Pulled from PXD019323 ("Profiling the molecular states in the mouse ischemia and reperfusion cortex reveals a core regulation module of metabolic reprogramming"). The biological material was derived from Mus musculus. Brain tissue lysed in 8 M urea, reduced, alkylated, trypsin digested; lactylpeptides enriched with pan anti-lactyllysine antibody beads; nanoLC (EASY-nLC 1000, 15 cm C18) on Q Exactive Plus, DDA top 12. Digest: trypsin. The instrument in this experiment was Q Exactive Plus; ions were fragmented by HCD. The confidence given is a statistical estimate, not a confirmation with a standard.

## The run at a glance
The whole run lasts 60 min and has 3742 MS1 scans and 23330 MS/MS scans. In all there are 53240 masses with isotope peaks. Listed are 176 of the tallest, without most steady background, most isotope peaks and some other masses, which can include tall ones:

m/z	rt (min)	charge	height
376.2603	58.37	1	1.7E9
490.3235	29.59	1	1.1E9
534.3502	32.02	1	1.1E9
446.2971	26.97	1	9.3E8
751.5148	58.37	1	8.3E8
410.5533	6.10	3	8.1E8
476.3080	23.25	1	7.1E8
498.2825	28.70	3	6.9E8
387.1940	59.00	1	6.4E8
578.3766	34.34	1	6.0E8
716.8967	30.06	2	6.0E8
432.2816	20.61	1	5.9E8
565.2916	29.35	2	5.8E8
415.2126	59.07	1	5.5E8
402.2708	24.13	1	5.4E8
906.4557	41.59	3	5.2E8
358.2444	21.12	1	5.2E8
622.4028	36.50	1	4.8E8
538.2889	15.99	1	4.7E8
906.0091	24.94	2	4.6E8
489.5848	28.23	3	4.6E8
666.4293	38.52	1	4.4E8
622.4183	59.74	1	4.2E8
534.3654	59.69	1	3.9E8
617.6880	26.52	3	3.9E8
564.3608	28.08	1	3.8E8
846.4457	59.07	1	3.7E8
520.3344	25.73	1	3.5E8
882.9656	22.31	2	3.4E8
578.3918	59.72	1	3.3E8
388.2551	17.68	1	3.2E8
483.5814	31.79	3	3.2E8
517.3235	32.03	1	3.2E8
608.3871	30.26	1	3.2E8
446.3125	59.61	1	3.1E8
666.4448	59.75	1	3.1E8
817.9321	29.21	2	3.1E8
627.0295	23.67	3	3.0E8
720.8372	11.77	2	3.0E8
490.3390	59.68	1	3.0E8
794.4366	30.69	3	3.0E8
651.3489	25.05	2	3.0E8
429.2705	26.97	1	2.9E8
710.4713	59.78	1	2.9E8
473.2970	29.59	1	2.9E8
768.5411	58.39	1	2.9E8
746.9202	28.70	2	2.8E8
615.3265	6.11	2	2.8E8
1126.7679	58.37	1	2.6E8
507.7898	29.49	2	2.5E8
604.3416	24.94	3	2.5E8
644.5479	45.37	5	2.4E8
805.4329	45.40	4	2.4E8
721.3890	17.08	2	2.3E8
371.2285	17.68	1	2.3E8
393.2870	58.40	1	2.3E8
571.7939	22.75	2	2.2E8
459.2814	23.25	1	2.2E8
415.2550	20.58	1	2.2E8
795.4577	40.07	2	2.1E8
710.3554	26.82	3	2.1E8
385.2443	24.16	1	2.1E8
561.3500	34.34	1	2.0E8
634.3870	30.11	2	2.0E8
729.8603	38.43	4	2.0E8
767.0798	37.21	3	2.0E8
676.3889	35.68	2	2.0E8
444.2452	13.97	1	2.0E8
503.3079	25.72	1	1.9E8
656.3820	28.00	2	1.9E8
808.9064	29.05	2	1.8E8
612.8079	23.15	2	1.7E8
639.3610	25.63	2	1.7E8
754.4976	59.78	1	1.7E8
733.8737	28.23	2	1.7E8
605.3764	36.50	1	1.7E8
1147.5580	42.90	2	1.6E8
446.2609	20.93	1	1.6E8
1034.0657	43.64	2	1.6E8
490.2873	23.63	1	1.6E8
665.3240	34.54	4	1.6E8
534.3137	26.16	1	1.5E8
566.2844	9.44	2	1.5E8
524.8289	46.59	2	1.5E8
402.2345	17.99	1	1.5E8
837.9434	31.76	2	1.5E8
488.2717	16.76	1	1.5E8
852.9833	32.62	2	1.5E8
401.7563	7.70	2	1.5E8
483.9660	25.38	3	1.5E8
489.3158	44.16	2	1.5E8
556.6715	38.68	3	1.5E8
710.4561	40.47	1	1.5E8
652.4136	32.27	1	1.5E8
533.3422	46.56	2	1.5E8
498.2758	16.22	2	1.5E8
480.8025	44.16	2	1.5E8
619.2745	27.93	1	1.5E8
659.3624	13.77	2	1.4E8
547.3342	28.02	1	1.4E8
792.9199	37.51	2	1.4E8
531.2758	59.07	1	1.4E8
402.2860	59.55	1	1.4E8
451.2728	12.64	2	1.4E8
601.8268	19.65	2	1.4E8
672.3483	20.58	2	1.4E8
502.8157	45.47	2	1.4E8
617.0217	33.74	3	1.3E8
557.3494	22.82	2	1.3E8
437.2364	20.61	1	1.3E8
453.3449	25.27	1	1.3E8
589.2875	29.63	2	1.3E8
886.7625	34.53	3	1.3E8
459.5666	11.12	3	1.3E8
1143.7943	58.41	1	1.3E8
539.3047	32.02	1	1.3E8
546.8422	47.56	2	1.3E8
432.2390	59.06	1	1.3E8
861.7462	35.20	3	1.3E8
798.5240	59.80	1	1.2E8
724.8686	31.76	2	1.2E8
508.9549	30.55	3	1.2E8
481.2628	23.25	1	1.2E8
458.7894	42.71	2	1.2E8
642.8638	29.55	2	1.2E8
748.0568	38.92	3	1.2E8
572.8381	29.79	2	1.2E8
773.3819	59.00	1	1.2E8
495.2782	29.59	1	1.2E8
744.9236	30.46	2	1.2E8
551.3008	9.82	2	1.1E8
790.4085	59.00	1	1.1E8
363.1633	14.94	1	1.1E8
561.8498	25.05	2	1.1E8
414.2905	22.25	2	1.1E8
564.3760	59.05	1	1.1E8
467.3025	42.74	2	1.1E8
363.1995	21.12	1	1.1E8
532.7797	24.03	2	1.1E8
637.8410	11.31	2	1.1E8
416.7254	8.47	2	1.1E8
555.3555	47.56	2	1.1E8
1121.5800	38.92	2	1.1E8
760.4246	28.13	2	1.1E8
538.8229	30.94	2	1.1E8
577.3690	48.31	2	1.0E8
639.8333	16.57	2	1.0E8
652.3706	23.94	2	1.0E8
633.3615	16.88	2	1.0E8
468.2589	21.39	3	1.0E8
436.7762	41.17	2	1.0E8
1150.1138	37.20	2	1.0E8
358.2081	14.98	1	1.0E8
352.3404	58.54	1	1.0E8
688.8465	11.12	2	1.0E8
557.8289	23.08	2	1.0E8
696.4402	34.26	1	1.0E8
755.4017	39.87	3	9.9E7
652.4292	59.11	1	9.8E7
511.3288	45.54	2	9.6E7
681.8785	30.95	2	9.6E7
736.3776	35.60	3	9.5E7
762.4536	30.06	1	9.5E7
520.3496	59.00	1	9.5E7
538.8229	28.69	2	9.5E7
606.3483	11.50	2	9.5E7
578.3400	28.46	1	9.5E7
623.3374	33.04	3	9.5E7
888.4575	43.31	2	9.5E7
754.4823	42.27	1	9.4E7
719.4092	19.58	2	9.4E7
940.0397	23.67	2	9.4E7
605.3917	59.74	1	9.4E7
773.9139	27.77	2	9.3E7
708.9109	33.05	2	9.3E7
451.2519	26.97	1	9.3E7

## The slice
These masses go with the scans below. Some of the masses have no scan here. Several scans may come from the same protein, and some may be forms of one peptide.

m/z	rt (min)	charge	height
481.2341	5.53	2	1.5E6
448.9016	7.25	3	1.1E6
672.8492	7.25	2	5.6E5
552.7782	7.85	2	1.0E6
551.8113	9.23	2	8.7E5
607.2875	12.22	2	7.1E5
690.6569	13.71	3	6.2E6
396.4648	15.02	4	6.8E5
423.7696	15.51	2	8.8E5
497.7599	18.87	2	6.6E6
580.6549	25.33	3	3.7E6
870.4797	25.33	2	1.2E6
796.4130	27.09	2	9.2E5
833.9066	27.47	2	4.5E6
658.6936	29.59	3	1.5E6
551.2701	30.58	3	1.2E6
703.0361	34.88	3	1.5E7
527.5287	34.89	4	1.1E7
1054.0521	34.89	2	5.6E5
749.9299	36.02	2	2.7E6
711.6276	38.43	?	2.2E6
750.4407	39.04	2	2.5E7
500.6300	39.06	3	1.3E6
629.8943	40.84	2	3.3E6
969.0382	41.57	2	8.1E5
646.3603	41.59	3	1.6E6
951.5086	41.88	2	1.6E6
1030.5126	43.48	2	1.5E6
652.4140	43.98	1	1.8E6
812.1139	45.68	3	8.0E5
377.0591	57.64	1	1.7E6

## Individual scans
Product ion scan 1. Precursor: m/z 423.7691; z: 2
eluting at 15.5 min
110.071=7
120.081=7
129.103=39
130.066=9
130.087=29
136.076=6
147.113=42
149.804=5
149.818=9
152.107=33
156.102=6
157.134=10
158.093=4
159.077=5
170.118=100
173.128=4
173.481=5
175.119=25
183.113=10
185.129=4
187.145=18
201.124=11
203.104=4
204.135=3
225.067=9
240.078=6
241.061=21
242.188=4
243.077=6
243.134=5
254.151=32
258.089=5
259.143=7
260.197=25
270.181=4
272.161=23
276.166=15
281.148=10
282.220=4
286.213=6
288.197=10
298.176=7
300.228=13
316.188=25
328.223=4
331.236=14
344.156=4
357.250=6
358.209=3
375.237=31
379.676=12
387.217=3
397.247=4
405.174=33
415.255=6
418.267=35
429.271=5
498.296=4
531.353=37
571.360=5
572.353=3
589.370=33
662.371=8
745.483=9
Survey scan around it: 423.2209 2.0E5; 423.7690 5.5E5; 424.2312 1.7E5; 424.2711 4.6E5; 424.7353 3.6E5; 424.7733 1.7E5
Proposed sequence: TK(hib)ISALK (0.90)
From: Active breakpoint cluster region-related protein (Abr, Q5SSL4)
Peak identities:
147.113,y(1)
129.103,y(1)-H2O
531.353,y(5)
418.267,y(4)
254.151,int ISA-H2O
130.087,y(1)-NH3
260.197,y(2)
316.188,b(2)
272.161,int ISA
331.236,y(3)
201.124,y(4)-NH3²⁺
745.483,y(6)
298.176,b(2)-H2O
415.255,prec-NH3²⁺
429.271,b(3)
498.296,b(4)-H2O
242.188,y(2)-H2O

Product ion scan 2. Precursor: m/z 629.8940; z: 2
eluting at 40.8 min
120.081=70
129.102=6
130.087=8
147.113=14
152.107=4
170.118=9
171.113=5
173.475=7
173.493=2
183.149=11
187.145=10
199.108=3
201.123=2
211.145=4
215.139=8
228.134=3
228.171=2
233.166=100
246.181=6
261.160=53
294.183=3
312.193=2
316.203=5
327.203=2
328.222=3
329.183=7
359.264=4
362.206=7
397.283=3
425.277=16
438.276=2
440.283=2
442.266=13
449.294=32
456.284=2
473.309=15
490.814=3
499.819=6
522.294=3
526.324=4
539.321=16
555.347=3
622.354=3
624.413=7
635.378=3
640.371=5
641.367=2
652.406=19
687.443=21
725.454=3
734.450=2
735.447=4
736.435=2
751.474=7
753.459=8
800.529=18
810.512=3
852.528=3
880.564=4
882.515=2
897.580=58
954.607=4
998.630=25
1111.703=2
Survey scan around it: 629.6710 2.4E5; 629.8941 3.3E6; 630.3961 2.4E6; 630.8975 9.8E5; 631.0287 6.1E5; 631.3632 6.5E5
Proposed sequence: FLTPLK(hib)NLVK (0.90)
From: N-alpha-acetyltransferase 15, NatA auxiliary subunit (Naa15, Q80UM3)
Peak identities:
233.166,a(2)
120.081,Imm-F
897.580,y(7)
261.160,b(2)
449.294,y(7)²⁺
998.630,y(8)
687.443,y(5)
652.406,int PLK(hib)NL
800.529,y(6)
425.277,int PLK(hib)
539.321,int PLK(hib)N
473.309,y(4)
147.113,y(1)
442.266,int LK(hib)N
183.149,int PL-CO
187.145,int LT-CO
130.087,y(1)-NH3
215.139,int LT
751.474,int PLK(hib)NLV
362.206,b(3)
329.183,int K(hib)N
499.819,y(8)²⁺
246.181,y(2)
129.102,y(1)-H2O
171.113,int TP-CO
526.324,int TPLK(hib)
880.564,y(7)-NH3
211.145,int PL
359.264,y(3)
490.814,y(8)-H2O²⁺
294.183,int LTP-H2O
199.108,int TP
228.134,int NL
328.222,int LK(hib)
228.171,y(2)-H2O
327.203,int NLV
882.515,b(7)-H2O
456.284,y(4)-NH3
312.193,int LTP
1111.703,y(9)

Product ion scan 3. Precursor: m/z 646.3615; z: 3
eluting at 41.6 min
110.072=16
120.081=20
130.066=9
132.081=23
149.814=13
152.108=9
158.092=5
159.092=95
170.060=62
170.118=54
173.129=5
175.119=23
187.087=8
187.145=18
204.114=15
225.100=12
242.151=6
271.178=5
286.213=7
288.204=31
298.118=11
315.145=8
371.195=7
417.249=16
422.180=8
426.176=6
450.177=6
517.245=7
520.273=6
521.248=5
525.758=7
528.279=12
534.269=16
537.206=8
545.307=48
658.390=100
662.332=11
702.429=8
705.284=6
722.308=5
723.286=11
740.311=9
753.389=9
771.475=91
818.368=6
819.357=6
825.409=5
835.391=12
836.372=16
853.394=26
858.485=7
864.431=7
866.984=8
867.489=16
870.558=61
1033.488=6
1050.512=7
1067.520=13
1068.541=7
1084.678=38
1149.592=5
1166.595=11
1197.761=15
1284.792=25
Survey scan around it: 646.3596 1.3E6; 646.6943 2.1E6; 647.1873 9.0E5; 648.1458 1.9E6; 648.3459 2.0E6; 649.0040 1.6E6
Proposed sequence: WQNSHSIK(hib)VILQELR (0.90)
From: Ubiquitin-conjugating enzyme E2 variant 1 (Ube2v1, Q9CZY3)
Peak identities:
658.390,y(5)
159.092,Imm-W
771.475,y(6)
545.307,y(4)
1084.678,y(8)
288.204,y(2)
853.394,b(7)
1284.792,y(10)
175.119,y(1)
867.489,y(14)-NH3²⁺
110.072,Imm-H
534.269,b(8)²⁺
836.372,b(7)-NH3
417.249,y(3)
1197.761,y(9)
1067.520,b(8)
225.100,int SH
528.279,y(4)-NH3
835.391,b(7)-H2O
723.286,b(6)-NH3
298.118,b(2)-NH3
1166.595,b(9)
740.311,b(6)
315.145,b(2)
866.984,y(14)-H2O²⁺
702.429,y(11)-H2O²⁺
525.758,b(8)-NH3²⁺
1050.512,b(8)-NH3
371.195,int LQE
426.176,int NSHS
242.151,int LQ
271.178,y(2)-NH3
722.308,b(6)-H2O
158.092,y(1)-NH3

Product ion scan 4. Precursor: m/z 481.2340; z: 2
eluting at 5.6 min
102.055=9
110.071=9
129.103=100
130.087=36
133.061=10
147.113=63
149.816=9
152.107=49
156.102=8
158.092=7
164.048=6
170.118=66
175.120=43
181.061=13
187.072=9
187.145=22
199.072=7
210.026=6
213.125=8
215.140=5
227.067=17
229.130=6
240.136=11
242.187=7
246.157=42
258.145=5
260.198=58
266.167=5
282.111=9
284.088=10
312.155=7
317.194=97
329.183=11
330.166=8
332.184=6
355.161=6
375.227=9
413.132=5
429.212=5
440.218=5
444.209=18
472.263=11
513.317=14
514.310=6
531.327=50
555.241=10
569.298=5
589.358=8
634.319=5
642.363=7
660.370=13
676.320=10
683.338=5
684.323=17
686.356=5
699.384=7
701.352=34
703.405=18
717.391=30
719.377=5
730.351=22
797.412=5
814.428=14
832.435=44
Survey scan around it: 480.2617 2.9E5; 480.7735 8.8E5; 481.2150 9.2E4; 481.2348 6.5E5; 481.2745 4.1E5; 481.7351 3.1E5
Proposed sequence: EDGEK(hib)AAR (0.90)
From: Guanine nucleotide-binding protein G(i) subunit alpha-1 (Gnai1, B2RSH2) (or a close relative)
Peak identities:
317.194,y(3)
531.327,y(4)
175.120,y(1)
246.157,y(2)
717.391,y(6)
227.067,b(2)-H2O
513.317,y(4)-H2O
660.370,y(5)
284.088,b(3)-H2O
102.055,a(1)
699.384,y(6)-H2O
642.363,y(5)-H2O
158.092,y(1)-NH3
229.130,y(2)-NH3
266.167,y(4)²⁺
413.132,b(4)-H2O

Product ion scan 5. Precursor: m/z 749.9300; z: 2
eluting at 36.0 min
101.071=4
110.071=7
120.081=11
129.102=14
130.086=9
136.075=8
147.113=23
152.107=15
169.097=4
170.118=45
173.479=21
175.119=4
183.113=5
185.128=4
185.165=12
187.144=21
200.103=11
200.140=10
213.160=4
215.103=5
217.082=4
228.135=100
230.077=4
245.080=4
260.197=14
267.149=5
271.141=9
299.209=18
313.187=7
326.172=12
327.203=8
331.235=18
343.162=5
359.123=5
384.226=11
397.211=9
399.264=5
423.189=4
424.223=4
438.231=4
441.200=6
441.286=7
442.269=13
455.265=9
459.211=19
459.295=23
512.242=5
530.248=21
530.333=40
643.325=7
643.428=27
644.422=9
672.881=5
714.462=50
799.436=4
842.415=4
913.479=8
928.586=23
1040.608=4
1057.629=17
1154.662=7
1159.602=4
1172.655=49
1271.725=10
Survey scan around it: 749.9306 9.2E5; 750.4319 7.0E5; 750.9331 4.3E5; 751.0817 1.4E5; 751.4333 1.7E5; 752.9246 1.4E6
Proposed sequence: GGLVDEK(hib)ALAQALK (0.90)
From: C-terminal-binding protein 1 (Ctbp1, O88712) (or a close relative)
Peak identities:
228.135,b(3)
1172.655,y(10)
530.333,y(5)
928.586,y(8)
147.113,y(1)
459.295,y(4)
530.248,int DEK(hib)A
459.211,int DEK(hib)
299.209,a(4)
331.235,y(3)
1057.629,y(9)
260.197,y(2)
129.102,y(1)-H2O
442.269,y(4)-NH3
185.165,int LV-CO
384.226,int ALAQ
200.103,int AQ
1271.725,y(11)
200.140,a(3)
271.141,int AQA
130.086,y(1)-NH3
327.203,b(4)
313.187,int LAQ
441.286,y(4)-H2O
441.200,int DEK(hib)-H2O
215.103,int VD
399.264,int K(hib)AL
424.223,b(5)-H2O
1040.608,y(9)-NH3
245.080,int DE
217.082,int DE-CO
185.128,int AL
213.160,int LV
101.071,Imm-Q

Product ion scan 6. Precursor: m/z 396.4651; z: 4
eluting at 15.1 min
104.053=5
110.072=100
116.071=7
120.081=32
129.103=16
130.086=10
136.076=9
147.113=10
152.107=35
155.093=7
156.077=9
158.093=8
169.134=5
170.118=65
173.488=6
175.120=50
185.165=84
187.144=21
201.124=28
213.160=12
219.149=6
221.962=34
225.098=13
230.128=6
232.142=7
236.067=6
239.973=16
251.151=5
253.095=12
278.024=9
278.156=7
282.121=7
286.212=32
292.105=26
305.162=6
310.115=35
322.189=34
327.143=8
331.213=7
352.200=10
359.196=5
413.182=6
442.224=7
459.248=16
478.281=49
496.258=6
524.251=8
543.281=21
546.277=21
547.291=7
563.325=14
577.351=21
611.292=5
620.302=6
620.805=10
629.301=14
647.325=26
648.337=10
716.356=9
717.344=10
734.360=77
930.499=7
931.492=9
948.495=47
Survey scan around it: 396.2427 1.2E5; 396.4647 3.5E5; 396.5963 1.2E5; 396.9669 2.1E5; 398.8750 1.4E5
Proposed sequence: LVIGDHK(hib)STSHFR (0.90)
From: Small acidic protein (Smap, Q9R0P4)
Peak identities:
110.072,Imm-H
185.165,a(2)
734.360,y(6)
175.120,y(1)
948.495,y(7)
310.115,int GDH
322.189,y(2)
120.081,Imm-F
647.325,y(5)
546.277,y(4)
543.281,y(8)²⁺
459.248,y(3)
629.301,y(10)²⁺
225.098,int SH
253.095,int DH
213.160,b(2)
717.344,y(6)-NH3
352.200,int HK(hib)
716.356,y(6)-H2O
158.093,y(1)-NH3
524.251,int GDHK(hib)
442.224,y(3)-NH3
230.128,y(3)²⁺
620.302,y(10)-H2O²⁺
305.162,y(2)-NH3
413.182,int STSH

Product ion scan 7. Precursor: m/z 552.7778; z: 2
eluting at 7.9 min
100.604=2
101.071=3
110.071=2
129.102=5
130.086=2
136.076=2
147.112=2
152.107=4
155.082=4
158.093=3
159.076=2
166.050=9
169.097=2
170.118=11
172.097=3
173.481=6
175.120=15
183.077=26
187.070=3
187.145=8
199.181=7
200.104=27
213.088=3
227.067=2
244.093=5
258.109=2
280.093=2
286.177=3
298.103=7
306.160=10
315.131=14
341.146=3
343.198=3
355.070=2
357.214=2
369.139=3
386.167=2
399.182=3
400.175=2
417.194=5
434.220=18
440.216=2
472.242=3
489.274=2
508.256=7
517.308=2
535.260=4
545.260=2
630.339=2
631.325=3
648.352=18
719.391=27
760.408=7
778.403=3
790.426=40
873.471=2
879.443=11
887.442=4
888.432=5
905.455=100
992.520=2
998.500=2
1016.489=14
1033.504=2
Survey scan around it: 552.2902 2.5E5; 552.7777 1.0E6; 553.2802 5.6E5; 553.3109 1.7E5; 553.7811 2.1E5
Proposed sequence: AQDAAK(hib)QMR (0.90)
From: MAP7 domain-containing protein 2 (Map7d2, A2AG50)
Peak identities:
905.455,y(7)
790.426,y(6)
719.391,y(5)
200.104,b(2)
183.077,b(2)-NH3
648.352,y(4)
434.220,y(3)
175.120,y(1)
315.131,b(3)
1016.489,y(8)-NH3
306.160,y(2)
298.103,b(3)-NH3
508.256,y(8)-H2O²⁺
244.093,int QD
888.432,y(7)-NH3
417.194,y(3)-NH3
887.442,y(7)-H2O
286.177,int AK(hib)
631.325,y(4)-NH3
343.198,int K(hib)Q
158.093,y(1)-NH3
369.139,b(4)-NH3
472.242,int DAAK(hib)
187.070,int DA
101.071,Imm-Q
258.109,int DAA
630.339,y(4)-H2O
386.167,b(4)
159.076,int DA-CO
357.214,int AAK(hib)
1033.504,y(8)

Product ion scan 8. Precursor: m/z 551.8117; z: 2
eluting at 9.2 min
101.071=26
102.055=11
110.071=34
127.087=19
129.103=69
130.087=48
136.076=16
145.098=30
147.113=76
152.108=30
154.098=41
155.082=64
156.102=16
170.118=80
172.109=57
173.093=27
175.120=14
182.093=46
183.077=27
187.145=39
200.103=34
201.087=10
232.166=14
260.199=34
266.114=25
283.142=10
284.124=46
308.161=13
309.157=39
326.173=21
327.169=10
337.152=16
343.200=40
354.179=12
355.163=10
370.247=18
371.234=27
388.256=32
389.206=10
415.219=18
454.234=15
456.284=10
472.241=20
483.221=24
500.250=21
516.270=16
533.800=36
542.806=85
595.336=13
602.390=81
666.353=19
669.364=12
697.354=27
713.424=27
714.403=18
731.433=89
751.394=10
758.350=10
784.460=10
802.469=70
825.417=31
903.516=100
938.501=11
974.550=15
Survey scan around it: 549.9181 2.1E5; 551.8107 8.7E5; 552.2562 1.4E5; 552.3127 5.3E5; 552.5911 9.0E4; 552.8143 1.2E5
Proposed sequence: QATAEK(hib)QLK (0.90)
From: Rab-3A-interacting protein (Rab3ip, Q68EF0)
Peak identities:
903.516,y(7)
731.433,y(5)
542.806,prec-H2O²⁺
602.390,y(4)
147.113,y(1)
802.469,y(6)
129.103,y(1)-H2O
155.082,int AT-H2O
172.109,a(2)
130.087,y(1)-NH3
182.093,b(2)-H2O
284.124,b(3)-NH3
343.200,int K(hib)Q
260.199,y(2)
200.103,b(2)
388.256,y(3)
825.417,b(7)-H2O
145.098,int AT-CO
173.093,int AT
371.234,y(3)-NH3
183.077,b(2)-NH3
697.354,b(6)-H2O
713.424,y(5)-H2O
101.071,a(1)
483.221,b(5)-H2O
472.241,int EK(hib)Q
415.219,int AEK(hib)
370.247,y(3)-H2O
714.403,y(5)-NH3
516.270,int TAEK(hib)
974.550,y(8)
454.234,int EK(hib)Q-H2O
354.179,b(4)-H2O
102.055,Imm-E
938.501,b(8)-H2O
283.142,b(3)-H2O
201.087,int AE
355.163,b(4)-NH3
456.284,int K(hib)QL
784.460,y(6)-H2O

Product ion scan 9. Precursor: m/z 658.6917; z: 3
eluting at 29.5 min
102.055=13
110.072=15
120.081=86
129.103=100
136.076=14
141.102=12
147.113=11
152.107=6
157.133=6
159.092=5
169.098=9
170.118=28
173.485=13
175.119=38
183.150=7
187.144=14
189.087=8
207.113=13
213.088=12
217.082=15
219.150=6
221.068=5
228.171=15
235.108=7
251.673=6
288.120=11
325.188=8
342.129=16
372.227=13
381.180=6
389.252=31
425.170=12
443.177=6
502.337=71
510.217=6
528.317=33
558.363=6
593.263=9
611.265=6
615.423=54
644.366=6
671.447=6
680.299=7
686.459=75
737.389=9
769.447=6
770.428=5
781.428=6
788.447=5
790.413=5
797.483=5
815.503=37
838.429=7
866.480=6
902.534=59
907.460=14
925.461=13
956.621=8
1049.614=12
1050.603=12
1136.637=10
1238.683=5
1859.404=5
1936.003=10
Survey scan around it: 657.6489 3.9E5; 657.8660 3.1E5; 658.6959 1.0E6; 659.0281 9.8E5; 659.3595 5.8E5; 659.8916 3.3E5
Proposed sequence: VKPAPDETSFSEALLK(hib)R (0.90)
From: Interleukin enhancer-binding factor 2 (Ilf2, Q9CXY6)
Peak identities:
120.081,Imm-F
686.459,y(5)
502.337,y(3)
902.534,y(7)
615.423,y(4)
175.119,y(1)
815.503,y(6)
389.252,y(2)
342.129,int PDE
228.171,b(2)
217.082,int SE
907.460,b(9)-H2O
207.113,int SF-CO
372.227,y(2)-NH3
925.461,b(9)
102.055,Imm-E
1049.614,y(8)
141.102,int PA-CO
213.088,int PD
288.120,int SEA
1136.637,y(9)
737.389,b(7)
169.098,int PA
189.087,int TS
838.429,b(8)
235.108,int SF
251.673,y(3)²⁺
381.180,int PAPD
443.177,int PDET
797.483,y(6)-H2O

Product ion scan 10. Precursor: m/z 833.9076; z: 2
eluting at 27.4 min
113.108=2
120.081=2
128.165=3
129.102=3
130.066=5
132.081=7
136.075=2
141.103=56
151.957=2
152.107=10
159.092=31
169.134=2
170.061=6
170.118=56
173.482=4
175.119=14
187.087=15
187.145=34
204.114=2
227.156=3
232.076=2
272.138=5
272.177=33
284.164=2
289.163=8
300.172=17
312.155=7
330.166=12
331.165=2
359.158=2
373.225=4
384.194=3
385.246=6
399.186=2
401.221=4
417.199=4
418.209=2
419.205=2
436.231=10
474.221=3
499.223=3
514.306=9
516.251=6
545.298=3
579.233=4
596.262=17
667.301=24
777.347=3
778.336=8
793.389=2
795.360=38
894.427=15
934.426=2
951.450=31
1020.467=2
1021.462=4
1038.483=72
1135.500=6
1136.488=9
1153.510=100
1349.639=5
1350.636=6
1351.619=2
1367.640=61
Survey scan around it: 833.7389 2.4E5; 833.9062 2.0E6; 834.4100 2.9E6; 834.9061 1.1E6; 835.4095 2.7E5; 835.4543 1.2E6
Proposed sequence: LWK(hib)DSGVQAC(cam)FNR (0.90)
From: Guanine nucleotide-binding protein G(i) subunit alpha-1 (Gnai1, B2RSH2)
Peak identities:
1153.510,y(10)
1038.483,y(9)
1367.640,y(11)
795.360,y(6)
272.177,a(2)
159.092,Imm-W
951.450,y(8)
667.301,y(5)
596.262,y(4)
300.172,b(2)
894.427,y(7)
175.119,y(1)
330.166,int K(hib)D
436.231,y(3)
1136.488,y(10)-NH3
514.306,b(3)
289.163,y(2)
778.336,y(6)-NH3
1135.500,y(10)-H2O
1350.636,y(11)-H2O 13C
1349.639,y(11)-H2O
272.138,y(2)-NH3
579.233,y(4)-NH3
417.199,int K(hib)DS
1021.462,y(9)-NH3
401.221,int WK(hib)
373.225,int WK(hib)-CO
474.221,int K(hib)DSG
359.158,int DSGV
934.426,y(8)-NH3
1020.467,y(9)-H2O
120.081,Imm-F
399.186,int K(hib)DS-H2O
419.205,y(3)-NH3
232.076,int AC(cam)

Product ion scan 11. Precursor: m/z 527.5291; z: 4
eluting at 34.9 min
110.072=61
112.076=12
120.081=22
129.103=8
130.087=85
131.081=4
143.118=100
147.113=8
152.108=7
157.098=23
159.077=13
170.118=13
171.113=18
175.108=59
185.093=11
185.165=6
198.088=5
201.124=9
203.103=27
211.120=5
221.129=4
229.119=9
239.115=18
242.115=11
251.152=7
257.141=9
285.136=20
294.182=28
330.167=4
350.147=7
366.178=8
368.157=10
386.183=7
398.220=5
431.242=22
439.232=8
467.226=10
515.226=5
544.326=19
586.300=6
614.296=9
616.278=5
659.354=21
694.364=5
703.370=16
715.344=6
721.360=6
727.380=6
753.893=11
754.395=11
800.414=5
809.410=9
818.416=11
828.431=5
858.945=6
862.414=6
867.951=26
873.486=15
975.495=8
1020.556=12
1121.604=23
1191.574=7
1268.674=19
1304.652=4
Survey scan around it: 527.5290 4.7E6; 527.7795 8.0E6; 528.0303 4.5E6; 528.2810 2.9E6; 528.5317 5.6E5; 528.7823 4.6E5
Proposed sequence: TTGIVETHFTFK(hib)DLHFK (0.90)
From: Guanine nucleotide-binding protein G(i) subunit alpha-1 (Gnai1, B2RSH2) (or a close relative)
Peak identities:
143.118,int GI-CO
130.087,y(1)-NH3
110.072,Imm-H
175.108,a(2)
294.182,y(2)
203.103,b(2)
867.951,y(13)²⁺
1121.604,y(8)
120.081,Imm-F
431.242,y(3)
659.354,y(5)
285.136,int HF
544.326,y(4)
1268.674,y(9)
171.113,int GI
239.115,int TH
703.370,y(10)²⁺
873.486,y(6)
159.077,int TG
1020.556,y(7)
818.416,y(12)²⁺
754.395,y(11)²⁺ 13C
753.893,y(11)²⁺
185.093,b(2)-H2O
242.115,b(3)-H2O
467.226,int VETH
368.157,int ETH
809.410,y(12)-H2O²⁺
229.119,int VE
257.141,int HF-CO
201.124,int VE-CO
147.113,y(1)
129.103,y(1)-H2O
366.178,int DLH
350.147,int ETH-H2O
386.183,int THF
251.152,int LH
858.945,y(13)-H2O²⁺
515.226,int ETHF
694.364,y(10)-H2O²⁺
398.220,int LHF
211.120,int TH-CO
330.167,int K(hib)D
131.081,int TG-CO

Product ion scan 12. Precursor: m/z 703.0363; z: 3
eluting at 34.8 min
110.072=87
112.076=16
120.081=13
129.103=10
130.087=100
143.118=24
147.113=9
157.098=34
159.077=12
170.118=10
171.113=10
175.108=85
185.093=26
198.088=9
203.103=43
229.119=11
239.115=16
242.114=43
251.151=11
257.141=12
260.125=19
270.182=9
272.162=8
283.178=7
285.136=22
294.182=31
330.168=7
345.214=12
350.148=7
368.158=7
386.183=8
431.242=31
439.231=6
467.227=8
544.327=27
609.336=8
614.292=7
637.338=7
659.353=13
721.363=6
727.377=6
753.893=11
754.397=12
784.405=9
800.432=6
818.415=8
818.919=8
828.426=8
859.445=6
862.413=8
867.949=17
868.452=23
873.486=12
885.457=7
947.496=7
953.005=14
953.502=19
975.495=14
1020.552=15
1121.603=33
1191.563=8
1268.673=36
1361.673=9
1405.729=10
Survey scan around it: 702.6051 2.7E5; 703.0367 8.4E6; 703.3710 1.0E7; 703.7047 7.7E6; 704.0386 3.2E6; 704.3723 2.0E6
Same neutral mass as scan 11, at another charge and at about the same time. The peaks in common include scan 11's y(5), y(6), y(7), y(8), y(9), y(11)²⁺, y(12)²⁺ and y(13)²⁺.
Proposed sequence: TTGIVETHFTFK(hib)DLHFK (0.90)
From: Guanine nucleotide-binding protein G(i) subunit alpha-1 (Gnai1, B2RSH2) (or a close relative)
Peak identities:
130.087,y(1)-NH3
110.072,Imm-H
175.108,a(2)
203.103,b(2)
242.114,b(3)-H2O
1268.673,y(9)
1121.603,y(8)
431.242,y(3)
294.182,y(2)
544.327,y(4)
185.093,b(2)-H2O
143.118,int GI-CO
868.452,y(13)²⁺ 13C
285.136,int HF
953.502,y(15)²⁺ 13C
260.125,b(3)
867.949,y(13)²⁺
239.115,int TH
1020.552,y(7)
953.005,y(15)²⁺
659.353,y(5)
120.081,Imm-F
873.486,y(6)
159.077,int TG
257.141,int HF-CO
754.397,y(11)²⁺ 13C
753.893,y(11)²⁺
251.151,int LH
229.119,int VE
171.113,int GI
1405.729,y(10)
129.103,y(1)-H2O
270.182,int GIV
147.113,y(1)
272.162,int TGI
818.919,y(12)²⁺ 13C
467.227,int VETH
386.183,int THF
818.415,y(12)²⁺
330.168,int K(hib)D
350.148,int ETH-H2O
368.158,int ETH

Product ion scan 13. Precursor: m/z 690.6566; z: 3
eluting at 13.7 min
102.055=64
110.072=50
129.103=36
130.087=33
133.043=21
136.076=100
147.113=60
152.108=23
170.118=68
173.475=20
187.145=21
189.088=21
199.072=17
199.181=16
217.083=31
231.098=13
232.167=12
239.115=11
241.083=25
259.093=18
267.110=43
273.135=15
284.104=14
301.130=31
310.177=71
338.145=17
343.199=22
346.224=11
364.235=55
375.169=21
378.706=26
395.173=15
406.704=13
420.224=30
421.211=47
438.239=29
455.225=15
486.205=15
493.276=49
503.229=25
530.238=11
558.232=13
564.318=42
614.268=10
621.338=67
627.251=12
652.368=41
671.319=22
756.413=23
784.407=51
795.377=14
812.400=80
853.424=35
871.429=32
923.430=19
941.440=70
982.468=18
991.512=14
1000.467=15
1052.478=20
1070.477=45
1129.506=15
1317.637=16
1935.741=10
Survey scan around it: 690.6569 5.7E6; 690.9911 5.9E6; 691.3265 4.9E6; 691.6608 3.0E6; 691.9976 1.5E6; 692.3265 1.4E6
Proposed sequence: IIHEAGYSEEEC(cam)K(hib)QYK (0.90)
From: Guanine nucleotide-binding protein G(i) subunit alpha-1 (Gnai1, B2RSH2)
Peak identities:
136.076,Imm-Y
812.400,y(5)
310.177,y(2)
941.440,y(6)
621.338,b(6)
102.055,Imm-E
147.113,y(1)
364.235,b(3)
784.407,b(7)
110.072,Imm-H
493.276,b(4)
421.211,y(3)-NH3
1070.477,y(7)
267.110,int HE
564.318,b(5)
652.368,y(4)
129.103,y(1)-H2O
853.424,b(8)-H2O
130.087,y(1)-NH3
871.429,b(8)
217.083,int SE
420.224,y(3)-H2O
438.239,y(3)
503.229,int C(cam)K(hib)Q
241.083,int EE-H2O
343.199,int K(hib)Q
375.169,int C(cam)K(hib)
189.088,int SE-CO
133.043,Imm-C(cam)
1052.478,y(7)-H2O
923.430,y(6)-H2O
259.093,int EE
982.468,b(9)-H2O
199.072,int SE-H2O
338.145,int HEA
199.181,a(2)
1000.467,b(9)
1129.506,b(10)
795.377,y(5)-NH3
231.098,int EE-CO
406.704,y(5)²⁺
346.224,b(3)-H2O
239.115,int HE-CO

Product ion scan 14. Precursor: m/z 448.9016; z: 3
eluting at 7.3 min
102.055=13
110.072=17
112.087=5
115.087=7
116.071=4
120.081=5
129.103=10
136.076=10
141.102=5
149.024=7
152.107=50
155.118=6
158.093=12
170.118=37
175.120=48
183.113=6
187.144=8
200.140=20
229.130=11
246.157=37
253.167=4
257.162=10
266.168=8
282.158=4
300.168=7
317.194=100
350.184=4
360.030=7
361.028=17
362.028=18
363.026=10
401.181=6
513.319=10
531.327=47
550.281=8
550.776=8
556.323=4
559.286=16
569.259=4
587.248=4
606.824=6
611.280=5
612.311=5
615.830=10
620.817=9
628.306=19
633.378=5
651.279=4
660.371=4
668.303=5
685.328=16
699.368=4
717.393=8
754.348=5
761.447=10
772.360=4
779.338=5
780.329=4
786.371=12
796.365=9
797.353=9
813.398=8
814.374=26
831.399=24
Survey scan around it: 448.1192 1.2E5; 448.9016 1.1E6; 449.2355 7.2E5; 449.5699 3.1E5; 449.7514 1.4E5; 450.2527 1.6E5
Against scan 4, the neutral mass is about 383.23 Da heavier. Shared peaks include scan 4's y(1), y(2), y(3), y(4), y(4)²⁺, y(5) and y(6).
Proposed sequence: NLREDGEK(hib)AAR (0.90)
From: Guanine nucleotide-binding protein G(i) subunit alpha-1 (Gnai1, B2RSH2) (or a close relative)
Peak identities:
317.194,y(3)
175.120,y(1)
531.327,y(4)
246.157,y(2)
814.374,b(7)
200.140,a(2)
628.306,b(5)
685.328,b(6)
559.286,y(9)²⁺
102.055,Imm-E
158.093,y(1)-NH3
229.130,y(2)-NH3
513.319,y(4)-H2O
615.830,y(10)²⁺
797.353,b(7)-NH3
796.365,b(7)-H2O
266.168,y(4)²⁺
550.281,b(9)²⁺
550.776,y(9)-NH3²⁺
717.393,y(6)
300.168,y(3)-NH3
606.824,y(10)-H2O²⁺
401.181,int RED
112.087,Imm-R-NH3
668.303,b(6)-NH3
611.280,b(5)-NH3
660.371,y(5)

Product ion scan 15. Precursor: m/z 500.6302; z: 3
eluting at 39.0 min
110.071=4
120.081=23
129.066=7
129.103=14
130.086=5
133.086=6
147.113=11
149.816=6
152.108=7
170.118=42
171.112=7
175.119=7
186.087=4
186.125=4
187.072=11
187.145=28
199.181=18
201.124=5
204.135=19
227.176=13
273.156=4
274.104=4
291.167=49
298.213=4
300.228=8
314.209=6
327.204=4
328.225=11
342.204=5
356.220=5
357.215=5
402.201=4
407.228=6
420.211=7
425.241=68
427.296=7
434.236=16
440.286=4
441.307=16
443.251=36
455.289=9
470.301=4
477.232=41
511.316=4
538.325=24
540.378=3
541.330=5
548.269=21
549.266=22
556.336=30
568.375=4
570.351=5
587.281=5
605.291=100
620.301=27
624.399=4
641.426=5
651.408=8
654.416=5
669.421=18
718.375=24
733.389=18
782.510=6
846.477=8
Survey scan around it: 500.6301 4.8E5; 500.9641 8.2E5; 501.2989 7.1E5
Proposed sequence: EVK(hib)LLLLGAGESGK (0.90)
From: Guanine nucleotide-binding protein G(i) subunit alpha-1 (Gnai1, B2RSH2) (or a close relative)
Peak identities:
605.291,y(7)
425.241,b(3)-H2O
291.167,y(3)
477.232,y(5)
443.251,b(3)
556.336,b(4)
718.375,y(8)
538.325,b(4)-H2O
548.269,y(6)
204.135,y(2)
669.421,b(5)
199.181,int LL-CO
441.307,int K(hib)LL
129.103,y(1)-H2O
227.176,int LL
328.225,int K(hib)L
187.072,int GE
147.113,y(1)
651.408,b(5)-H2O
300.228,int K(hib)L-CO
129.066,int GA
171.112,int LG
427.296,int VK(hib)L
420.211,y(4)
407.228,y(9)-H2O²⁺
782.510,b(6)
314.209,int VK(hib)
130.086,y(1)-NH3
587.281,y(7)-H2O
201.124,a(2)
641.426,a(5)
402.201,y(4)-H2O
186.087,int GAG
274.104,int GES
186.125,y(2)-H2O
273.156,y(3)-H2O
540.378,int VK(hib)LL

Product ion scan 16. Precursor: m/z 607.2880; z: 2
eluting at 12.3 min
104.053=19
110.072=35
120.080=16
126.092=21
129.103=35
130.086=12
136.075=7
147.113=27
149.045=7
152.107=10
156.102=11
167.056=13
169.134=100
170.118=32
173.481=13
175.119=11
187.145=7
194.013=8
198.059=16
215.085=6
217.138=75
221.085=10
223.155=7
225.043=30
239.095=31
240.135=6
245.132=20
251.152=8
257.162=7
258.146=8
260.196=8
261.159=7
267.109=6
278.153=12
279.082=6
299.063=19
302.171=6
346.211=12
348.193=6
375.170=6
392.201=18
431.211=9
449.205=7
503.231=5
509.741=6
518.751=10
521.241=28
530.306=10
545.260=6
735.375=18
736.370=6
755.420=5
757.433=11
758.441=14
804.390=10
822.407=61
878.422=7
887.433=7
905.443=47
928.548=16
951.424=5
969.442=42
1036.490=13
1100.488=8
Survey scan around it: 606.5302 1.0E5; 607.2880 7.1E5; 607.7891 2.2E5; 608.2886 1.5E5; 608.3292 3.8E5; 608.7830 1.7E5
Proposed sequence: LMM(ox)SK(hib)ENMK (0.90)
From: Ubiquitin-conjugating enzyme E2 variant 1 (Ube2v1, Q9CZY3) (or a close relative)
Peak identities:
217.138,a(2)
822.407,y(6)
905.443,y(7)-CH4SO
969.442,y(7)
129.103,y(1)-H2O
521.241,y(4)
147.113,y(1)
245.132,b(2)
104.053,Imm-M
392.201,y(3)
735.375,y(5)
1036.490,y(8)-CH4SO
130.086,y(1)-NH3
278.153,y(2)
804.390,y(6)-H2O
1100.488,y(8)
449.205,int M(ox)SK(hib)
545.260,int SK(hib)EN
375.170,y(3)-NH3
503.231,y(4)-H2O
951.424,y(7)-H2O

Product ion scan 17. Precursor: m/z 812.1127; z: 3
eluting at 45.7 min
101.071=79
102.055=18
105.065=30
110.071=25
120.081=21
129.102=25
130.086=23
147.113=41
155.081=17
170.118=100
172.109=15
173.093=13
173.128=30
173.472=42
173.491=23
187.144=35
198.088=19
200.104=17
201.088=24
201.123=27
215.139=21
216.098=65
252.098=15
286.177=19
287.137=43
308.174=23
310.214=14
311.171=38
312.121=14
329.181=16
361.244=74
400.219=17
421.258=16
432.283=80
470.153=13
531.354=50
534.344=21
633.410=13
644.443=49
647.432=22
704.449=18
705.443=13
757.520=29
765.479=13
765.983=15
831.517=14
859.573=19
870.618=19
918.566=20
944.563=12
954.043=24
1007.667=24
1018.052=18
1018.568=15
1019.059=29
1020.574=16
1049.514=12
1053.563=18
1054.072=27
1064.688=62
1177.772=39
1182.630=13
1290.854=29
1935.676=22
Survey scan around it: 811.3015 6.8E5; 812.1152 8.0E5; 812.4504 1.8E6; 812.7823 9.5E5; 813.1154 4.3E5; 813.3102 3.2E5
Proposed sequence: ISQAEEDDQQLLGHLLLVAK(hib)K (0.90)
From: Adenosine 5'-monophosphoramidase HINT2 (Hint2, Q9D0S9)
Peak identities:
432.283,y(3)
101.071,Imm-Q
361.244,y(2)
216.098,int SQ
1064.688,y(9)
531.354,y(4)
644.443,y(5)
287.137,int SQA
147.113,y(1)
1177.772,y(10)
311.171,b(3)-H2O
173.128,a(2)
1290.854,y(11)
757.520,y(6)
201.123,b(2)
1054.072,y(18)²⁺ 13C
129.102,y(1)-H2O
110.071,Imm-H
201.088,int AE
1007.667,y(8)
308.174,int LGH
130.086,y(1)-NH3
286.177,int AK(hib)
870.618,y(7)
198.088,int SQ-H2O
1053.563,y(18)²⁺
1018.052,y(17)²⁺
102.055,Imm-E
200.104,int QA
400.219,b(4)
421.258,int LLGH
329.181,b(3)
172.109,int QA-CO
765.983,y(13)-NH3²⁺ 13C
831.517,y(14)²⁺
173.093,int AE-CO
765.479,y(13)-NH3²⁺

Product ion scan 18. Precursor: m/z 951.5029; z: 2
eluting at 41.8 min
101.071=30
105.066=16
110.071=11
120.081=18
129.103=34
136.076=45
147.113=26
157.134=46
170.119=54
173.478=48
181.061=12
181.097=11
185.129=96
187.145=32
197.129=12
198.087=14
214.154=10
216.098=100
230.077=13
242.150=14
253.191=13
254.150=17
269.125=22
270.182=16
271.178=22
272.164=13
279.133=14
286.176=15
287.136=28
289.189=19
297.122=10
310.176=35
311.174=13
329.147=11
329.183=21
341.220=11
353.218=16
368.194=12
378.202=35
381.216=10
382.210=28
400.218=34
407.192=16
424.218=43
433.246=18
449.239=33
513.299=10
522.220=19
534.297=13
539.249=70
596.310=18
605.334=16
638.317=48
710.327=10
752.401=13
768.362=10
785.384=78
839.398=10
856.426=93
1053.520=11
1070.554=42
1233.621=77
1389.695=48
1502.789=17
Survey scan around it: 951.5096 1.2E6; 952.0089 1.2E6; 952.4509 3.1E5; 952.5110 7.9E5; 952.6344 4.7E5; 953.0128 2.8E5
Proposed sequence: LASQLGVYK(hib)AFVDNYK (0.90)
From: Active breakpoint cluster region-related protein (Abr, Q5SSL4)
Peak identities:
216.098,int SQ
185.129,b(2)
856.426,y(7)
785.384,y(6)
1233.621,y(9)
539.249,y(4)
1389.695,y(11)
638.317,y(5)
157.134,a(2)
136.076,Imm-Y
424.218,y(3)
1070.554,y(8)
378.202,int YK(hib)
310.176,y(2)
400.218,b(4)
129.103,y(1)-H2O
449.239,int YK(hib)A
101.071,Imm-Q
382.210,b(4)-H2O
287.136,int ASQ
147.113,y(1)
269.125,int ASQ-H2O
329.183,int SQL
522.220,y(4)-NH3
120.081,Imm-F
596.310,int YK(hib)AF
433.246,int K(hib)AF
1502.789,y(12)
254.150,b(3)-H2O
407.192,y(3)-NH3
270.182,int LGV
286.176,int K(hib)A
242.150,int QL
198.087,int SQ-H2O
311.174,int SQL-H2O
230.077,int DN
534.297,int GVYK(hib)
272.164,b(3)
329.147,int VDN
1053.520,y(8)-NH3
839.398,y(7)-NH3
513.299,b(5)
768.362,y(6)-NH3
214.154,int QL-CO

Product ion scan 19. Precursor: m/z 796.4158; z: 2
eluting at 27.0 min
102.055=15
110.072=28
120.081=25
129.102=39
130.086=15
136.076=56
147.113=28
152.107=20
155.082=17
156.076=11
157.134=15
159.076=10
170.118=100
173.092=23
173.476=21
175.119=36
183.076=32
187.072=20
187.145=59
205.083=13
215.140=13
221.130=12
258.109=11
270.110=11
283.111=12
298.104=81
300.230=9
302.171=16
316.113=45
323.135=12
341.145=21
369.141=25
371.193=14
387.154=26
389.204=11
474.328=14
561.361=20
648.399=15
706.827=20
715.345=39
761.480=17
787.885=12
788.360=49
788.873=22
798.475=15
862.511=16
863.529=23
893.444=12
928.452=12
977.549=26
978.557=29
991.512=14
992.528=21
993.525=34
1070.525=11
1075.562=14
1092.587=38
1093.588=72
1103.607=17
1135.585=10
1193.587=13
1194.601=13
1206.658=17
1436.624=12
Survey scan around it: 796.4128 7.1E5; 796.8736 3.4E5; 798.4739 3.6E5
Proposed sequence: EADAIDDTLSSK(hib)LK (0.90)
From: Disheveled-associated activator of morphogenesis 1 (Daam1, Q8BPM0)
Peak identities:
298.104,b(3)-H2O
316.113,b(3)
129.102,y(1)-H2O
1092.587,y(9)
183.076,b(2)-H2O
978.557,y(8) 13C
147.113,y(1)
977.549,y(8)
387.154,b(4)
369.141,b(4)-H2O
173.092,a(2)
561.361,y(4)
761.480,y(6)
862.511,y(7)
302.171,int TLS
648.399,y(5)
102.055,a(1)
130.086,y(1)-NH3
371.193,int ADAI
474.328,y(3)
1075.562,y(9)-NH3
787.885,prec-NH3²⁺
258.109,int ADA
389.204,int SSK(hib)

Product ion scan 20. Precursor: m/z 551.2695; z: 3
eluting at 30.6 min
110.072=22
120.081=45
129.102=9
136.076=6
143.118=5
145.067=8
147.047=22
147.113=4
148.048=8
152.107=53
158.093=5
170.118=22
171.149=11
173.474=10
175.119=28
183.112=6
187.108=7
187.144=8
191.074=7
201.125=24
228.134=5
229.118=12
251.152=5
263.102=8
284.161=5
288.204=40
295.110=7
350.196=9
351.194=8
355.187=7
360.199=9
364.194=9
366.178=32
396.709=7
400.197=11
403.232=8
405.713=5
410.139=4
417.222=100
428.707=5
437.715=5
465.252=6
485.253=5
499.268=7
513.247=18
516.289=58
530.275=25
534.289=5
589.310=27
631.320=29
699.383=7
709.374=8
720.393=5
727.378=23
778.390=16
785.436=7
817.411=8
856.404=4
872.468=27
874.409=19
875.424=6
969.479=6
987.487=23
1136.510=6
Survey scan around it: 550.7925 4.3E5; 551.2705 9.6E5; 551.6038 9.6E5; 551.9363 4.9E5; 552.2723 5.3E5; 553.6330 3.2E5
Proposed sequence: DLHFK(hib)M(ox)FDVGGQR (0.90)
From: Guanine nucleotide-binding protein G(i) subunit alpha-1 (Gnai1, B2RSH2) (or a close relative)
Peak identities:
417.222,y(4)
516.289,y(5)
120.081,Imm-F
366.178,b(3)
631.320,y(6)
175.119,y(1)
201.125,a(2)
727.378,b(5)
110.072,Imm-H
874.409,b(6)
513.247,b(4)
778.390,y(7)
229.118,b(2)
400.197,y(4)-NH3
364.194,b(5)²⁺
360.199,y(3)
709.374,b(5)-H2O
263.102,int FD
355.187,b(5)-H2O²⁺
699.383,a(5)
499.268,y(5)-NH3
295.110,int M(ox)F
1136.510,b(8)
428.707,b(6)-H2O²⁺
437.715,b(6)²⁺
158.093,y(1)-NH3
251.152,int LH
485.253,a(4)
856.404,b(6)-H2O
410.139,int M(ox)FD

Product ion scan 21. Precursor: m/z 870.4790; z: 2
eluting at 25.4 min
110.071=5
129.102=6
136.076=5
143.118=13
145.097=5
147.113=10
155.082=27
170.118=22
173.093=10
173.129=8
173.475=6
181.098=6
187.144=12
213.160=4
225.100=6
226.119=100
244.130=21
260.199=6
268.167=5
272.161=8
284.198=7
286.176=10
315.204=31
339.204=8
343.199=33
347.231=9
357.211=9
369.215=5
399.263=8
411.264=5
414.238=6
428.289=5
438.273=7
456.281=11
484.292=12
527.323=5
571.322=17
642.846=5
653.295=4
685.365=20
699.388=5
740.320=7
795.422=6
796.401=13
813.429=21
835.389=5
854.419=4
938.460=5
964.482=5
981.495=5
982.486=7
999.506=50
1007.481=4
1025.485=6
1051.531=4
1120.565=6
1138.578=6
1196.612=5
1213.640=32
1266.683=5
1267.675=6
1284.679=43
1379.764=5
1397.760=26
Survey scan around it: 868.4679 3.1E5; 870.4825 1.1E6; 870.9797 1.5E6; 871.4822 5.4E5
Proposed sequence: ATAVLAK(hib)WQNSHSIK (0.90)
From: Ubiquitin-conjugating enzyme E2 variant 1 (Ube2v1, Q9CZY3)
Peak identities:
226.119,b(3)-H2O
999.506,y(8)
1284.679,y(10)
343.199,b(4)
1213.640,y(9)
315.204,a(4)
155.082,b(2)-H2O
1397.760,y(11)
813.429,y(7)
244.130,b(3)
685.365,y(6)
571.322,y(5)
796.401,y(7)-NH3
484.292,y(4)
456.281,b(5)
173.093,b(2)
286.176,int AK(hib)
147.113,y(1)
347.231,y(3)
272.161,int TAV
399.263,int LAK(hib)
284.198,int AVL
438.273,b(5)-H2O
982.486,y(8)-NH3
129.102,y(1)-H2O
795.422,y(7)-H2O
225.100,int SH
260.199,y(2)
527.323,b(6)
642.846,y(10)²⁺
699.388,y(11)²⁺
1196.612,y(9)-NH3
981.495,y(8)-H2O
145.097,a(2)
428.289,a(5)
110.071,Imm-H
1379.764,y(11)-H2O
213.160,int VL

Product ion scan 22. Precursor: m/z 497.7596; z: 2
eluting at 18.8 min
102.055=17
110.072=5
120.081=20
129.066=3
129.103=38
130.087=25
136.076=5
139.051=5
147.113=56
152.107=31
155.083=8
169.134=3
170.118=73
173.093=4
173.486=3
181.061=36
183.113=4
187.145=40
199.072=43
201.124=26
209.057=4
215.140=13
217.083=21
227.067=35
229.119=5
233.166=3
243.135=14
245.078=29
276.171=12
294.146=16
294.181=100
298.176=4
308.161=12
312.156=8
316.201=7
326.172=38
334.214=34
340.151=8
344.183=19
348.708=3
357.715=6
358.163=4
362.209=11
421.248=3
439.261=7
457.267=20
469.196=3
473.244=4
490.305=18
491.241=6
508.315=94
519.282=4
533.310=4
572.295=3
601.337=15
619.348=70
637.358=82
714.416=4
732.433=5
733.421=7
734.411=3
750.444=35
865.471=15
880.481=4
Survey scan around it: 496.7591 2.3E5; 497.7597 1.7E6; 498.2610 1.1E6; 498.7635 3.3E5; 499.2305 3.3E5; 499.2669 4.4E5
Proposed sequence: EDLEK(hib)FK (0.90)
From: C-terminal-binding protein 1 (Ctbp1, O88712) (or a close relative)
Peak identities:
294.181,y(2)
508.315,y(3)
637.358,y(4)
619.348,y(4)-H2O
147.113,y(1)
326.172,int EK(hib)-H2O
129.103,y(1)-H2O
227.067,b(2)-H2O
750.444,y(5)
334.214,int K(hib)F-CO
245.078,b(2)
201.124,int DL-CO
130.087,y(1)-NH3
217.083,a(2)
457.267,int LEK(hib)
120.081,Imm-F
344.183,int EK(hib)
490.305,y(3)-H2O
102.055,a(1)
865.471,y(6)
243.135,int LE
215.140,int LE-CO
276.171,y(2)-H2O
362.209,int K(hib)F
340.151,b(3)-H2O
733.421,y(5)-NH3
732.433,y(5)-H2O
229.119,int DL
358.163,b(3)
469.196,b(4)-H2O
572.295,int DLEK(hib)

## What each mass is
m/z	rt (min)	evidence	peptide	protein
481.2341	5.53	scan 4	EDGEK(hib)AAR	Gnai1 (or a close relative)
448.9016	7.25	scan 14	NLREDGEK(hib)AAR	Gnai1 (or a close relative)
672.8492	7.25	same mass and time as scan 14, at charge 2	NLREDGEK(hib)AAR	Gnai1 (or a close relative)
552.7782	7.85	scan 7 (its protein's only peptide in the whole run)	AQDAAK(hib)QMR	Map7d2 (rests on one peptide)
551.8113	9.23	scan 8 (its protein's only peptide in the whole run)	QATAEK(hib)QLK	Rab3ip (rests on one peptide)
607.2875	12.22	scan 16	LMM(ox)SK(hib)ENMK	Ube2v1 (or a close relative)
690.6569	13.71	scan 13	IIHEAGYSEEEC(cam)K(hib)QYK	Gnai1
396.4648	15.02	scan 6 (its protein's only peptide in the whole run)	LVIGDHK(hib)STSHFR	Smap (rests on one peptide)
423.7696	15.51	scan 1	TK(hib)ISALK	Abr
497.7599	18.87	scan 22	EDLEK(hib)FK	Ctbp1 (or a close relative)
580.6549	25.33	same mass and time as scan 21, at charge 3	ATAVLAK(hib)WQNSHSIK	Ube2v1
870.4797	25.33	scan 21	ATAVLAK(hib)WQNSHSIK	Ube2v1
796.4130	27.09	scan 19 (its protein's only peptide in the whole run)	EADAIDDTLSSK(hib)LK	Daam1 (rests on one peptide)
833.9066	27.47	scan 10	LWK(hib)DSGVQAC(cam)FNR	Gnai1
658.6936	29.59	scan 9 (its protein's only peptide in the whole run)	VKPAPDETSFSEALLK(hib)R	Ilf2 (rests on one peptide)
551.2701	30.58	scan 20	DLHFK(hib)M(ox)FDVGGQR	Gnai1 (or a close relative)
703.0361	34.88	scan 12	TTGIVETHFTFK(hib)DLHFK	Gnai1 (or a close relative)
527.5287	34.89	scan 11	TTGIVETHFTFK(hib)DLHFK	Gnai1 (or a close relative)
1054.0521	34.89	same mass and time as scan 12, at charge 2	TTGIVETHFTFK(hib)DLHFK	Gnai1 (or a close relative)
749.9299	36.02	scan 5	GGLVDEK(hib)ALAQALK	Ctbp1 (or a close relative)
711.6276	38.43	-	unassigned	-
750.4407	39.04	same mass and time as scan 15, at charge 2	EVK(hib)LLLLGAGESGK	Gnai1 (or a close relative)
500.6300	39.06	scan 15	EVK(hib)LLLLGAGESGK	Gnai1 (or a close relative)
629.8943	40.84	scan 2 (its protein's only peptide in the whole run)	FLTPLK(hib)NLVK	Naa15 (rests on one peptide)
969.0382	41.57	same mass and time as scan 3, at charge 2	WQNSHSIK(hib)VILQELR	Ube2v1
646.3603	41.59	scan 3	WQNSHSIK(hib)VILQELR	Ube2v1
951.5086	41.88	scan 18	LASQLGVYK(hib)AFVDNYK	Abr
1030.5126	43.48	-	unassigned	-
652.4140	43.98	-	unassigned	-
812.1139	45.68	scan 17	ISQAEEDDQQLLGHLLLVAK(hib)K	Hint2
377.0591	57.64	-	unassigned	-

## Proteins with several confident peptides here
- Scans 1 and 18: 2 peptides of Active breakpoint cluster region-related protein (Abr, Q5SSL4). These scans cover residues 177-192 and 382-388 of its 859 residues.
- Scans 3, 16 and 21: 3 peptides of Ubiquitin-conjugating enzyme E2 variant 1 (Ube2v1, Q9CZY3). These scans cover residues 104-125 and 127-135 of its 147 residues. 1 of the peptides could also come from a close relative.
- Scans 4, 10, 11, 12, 13, 14, 15 and 20: 7 peptides of Guanine nucleotide-binding protein G(i) subunit alpha-1 (Gnai1, B2RSH2). These scans cover residues 22-46, 55-70, 130-142 and 181-205 of its 354 residues. 5 of the peptides could also come from a close relative.
- Scans 5 and 22: 2 peptides of C-terminal-binding protein 1 (Ctbp1, O88712). These scans cover residues 84-90 and 267-280 of its 441 residues. Each could also come from a close relative.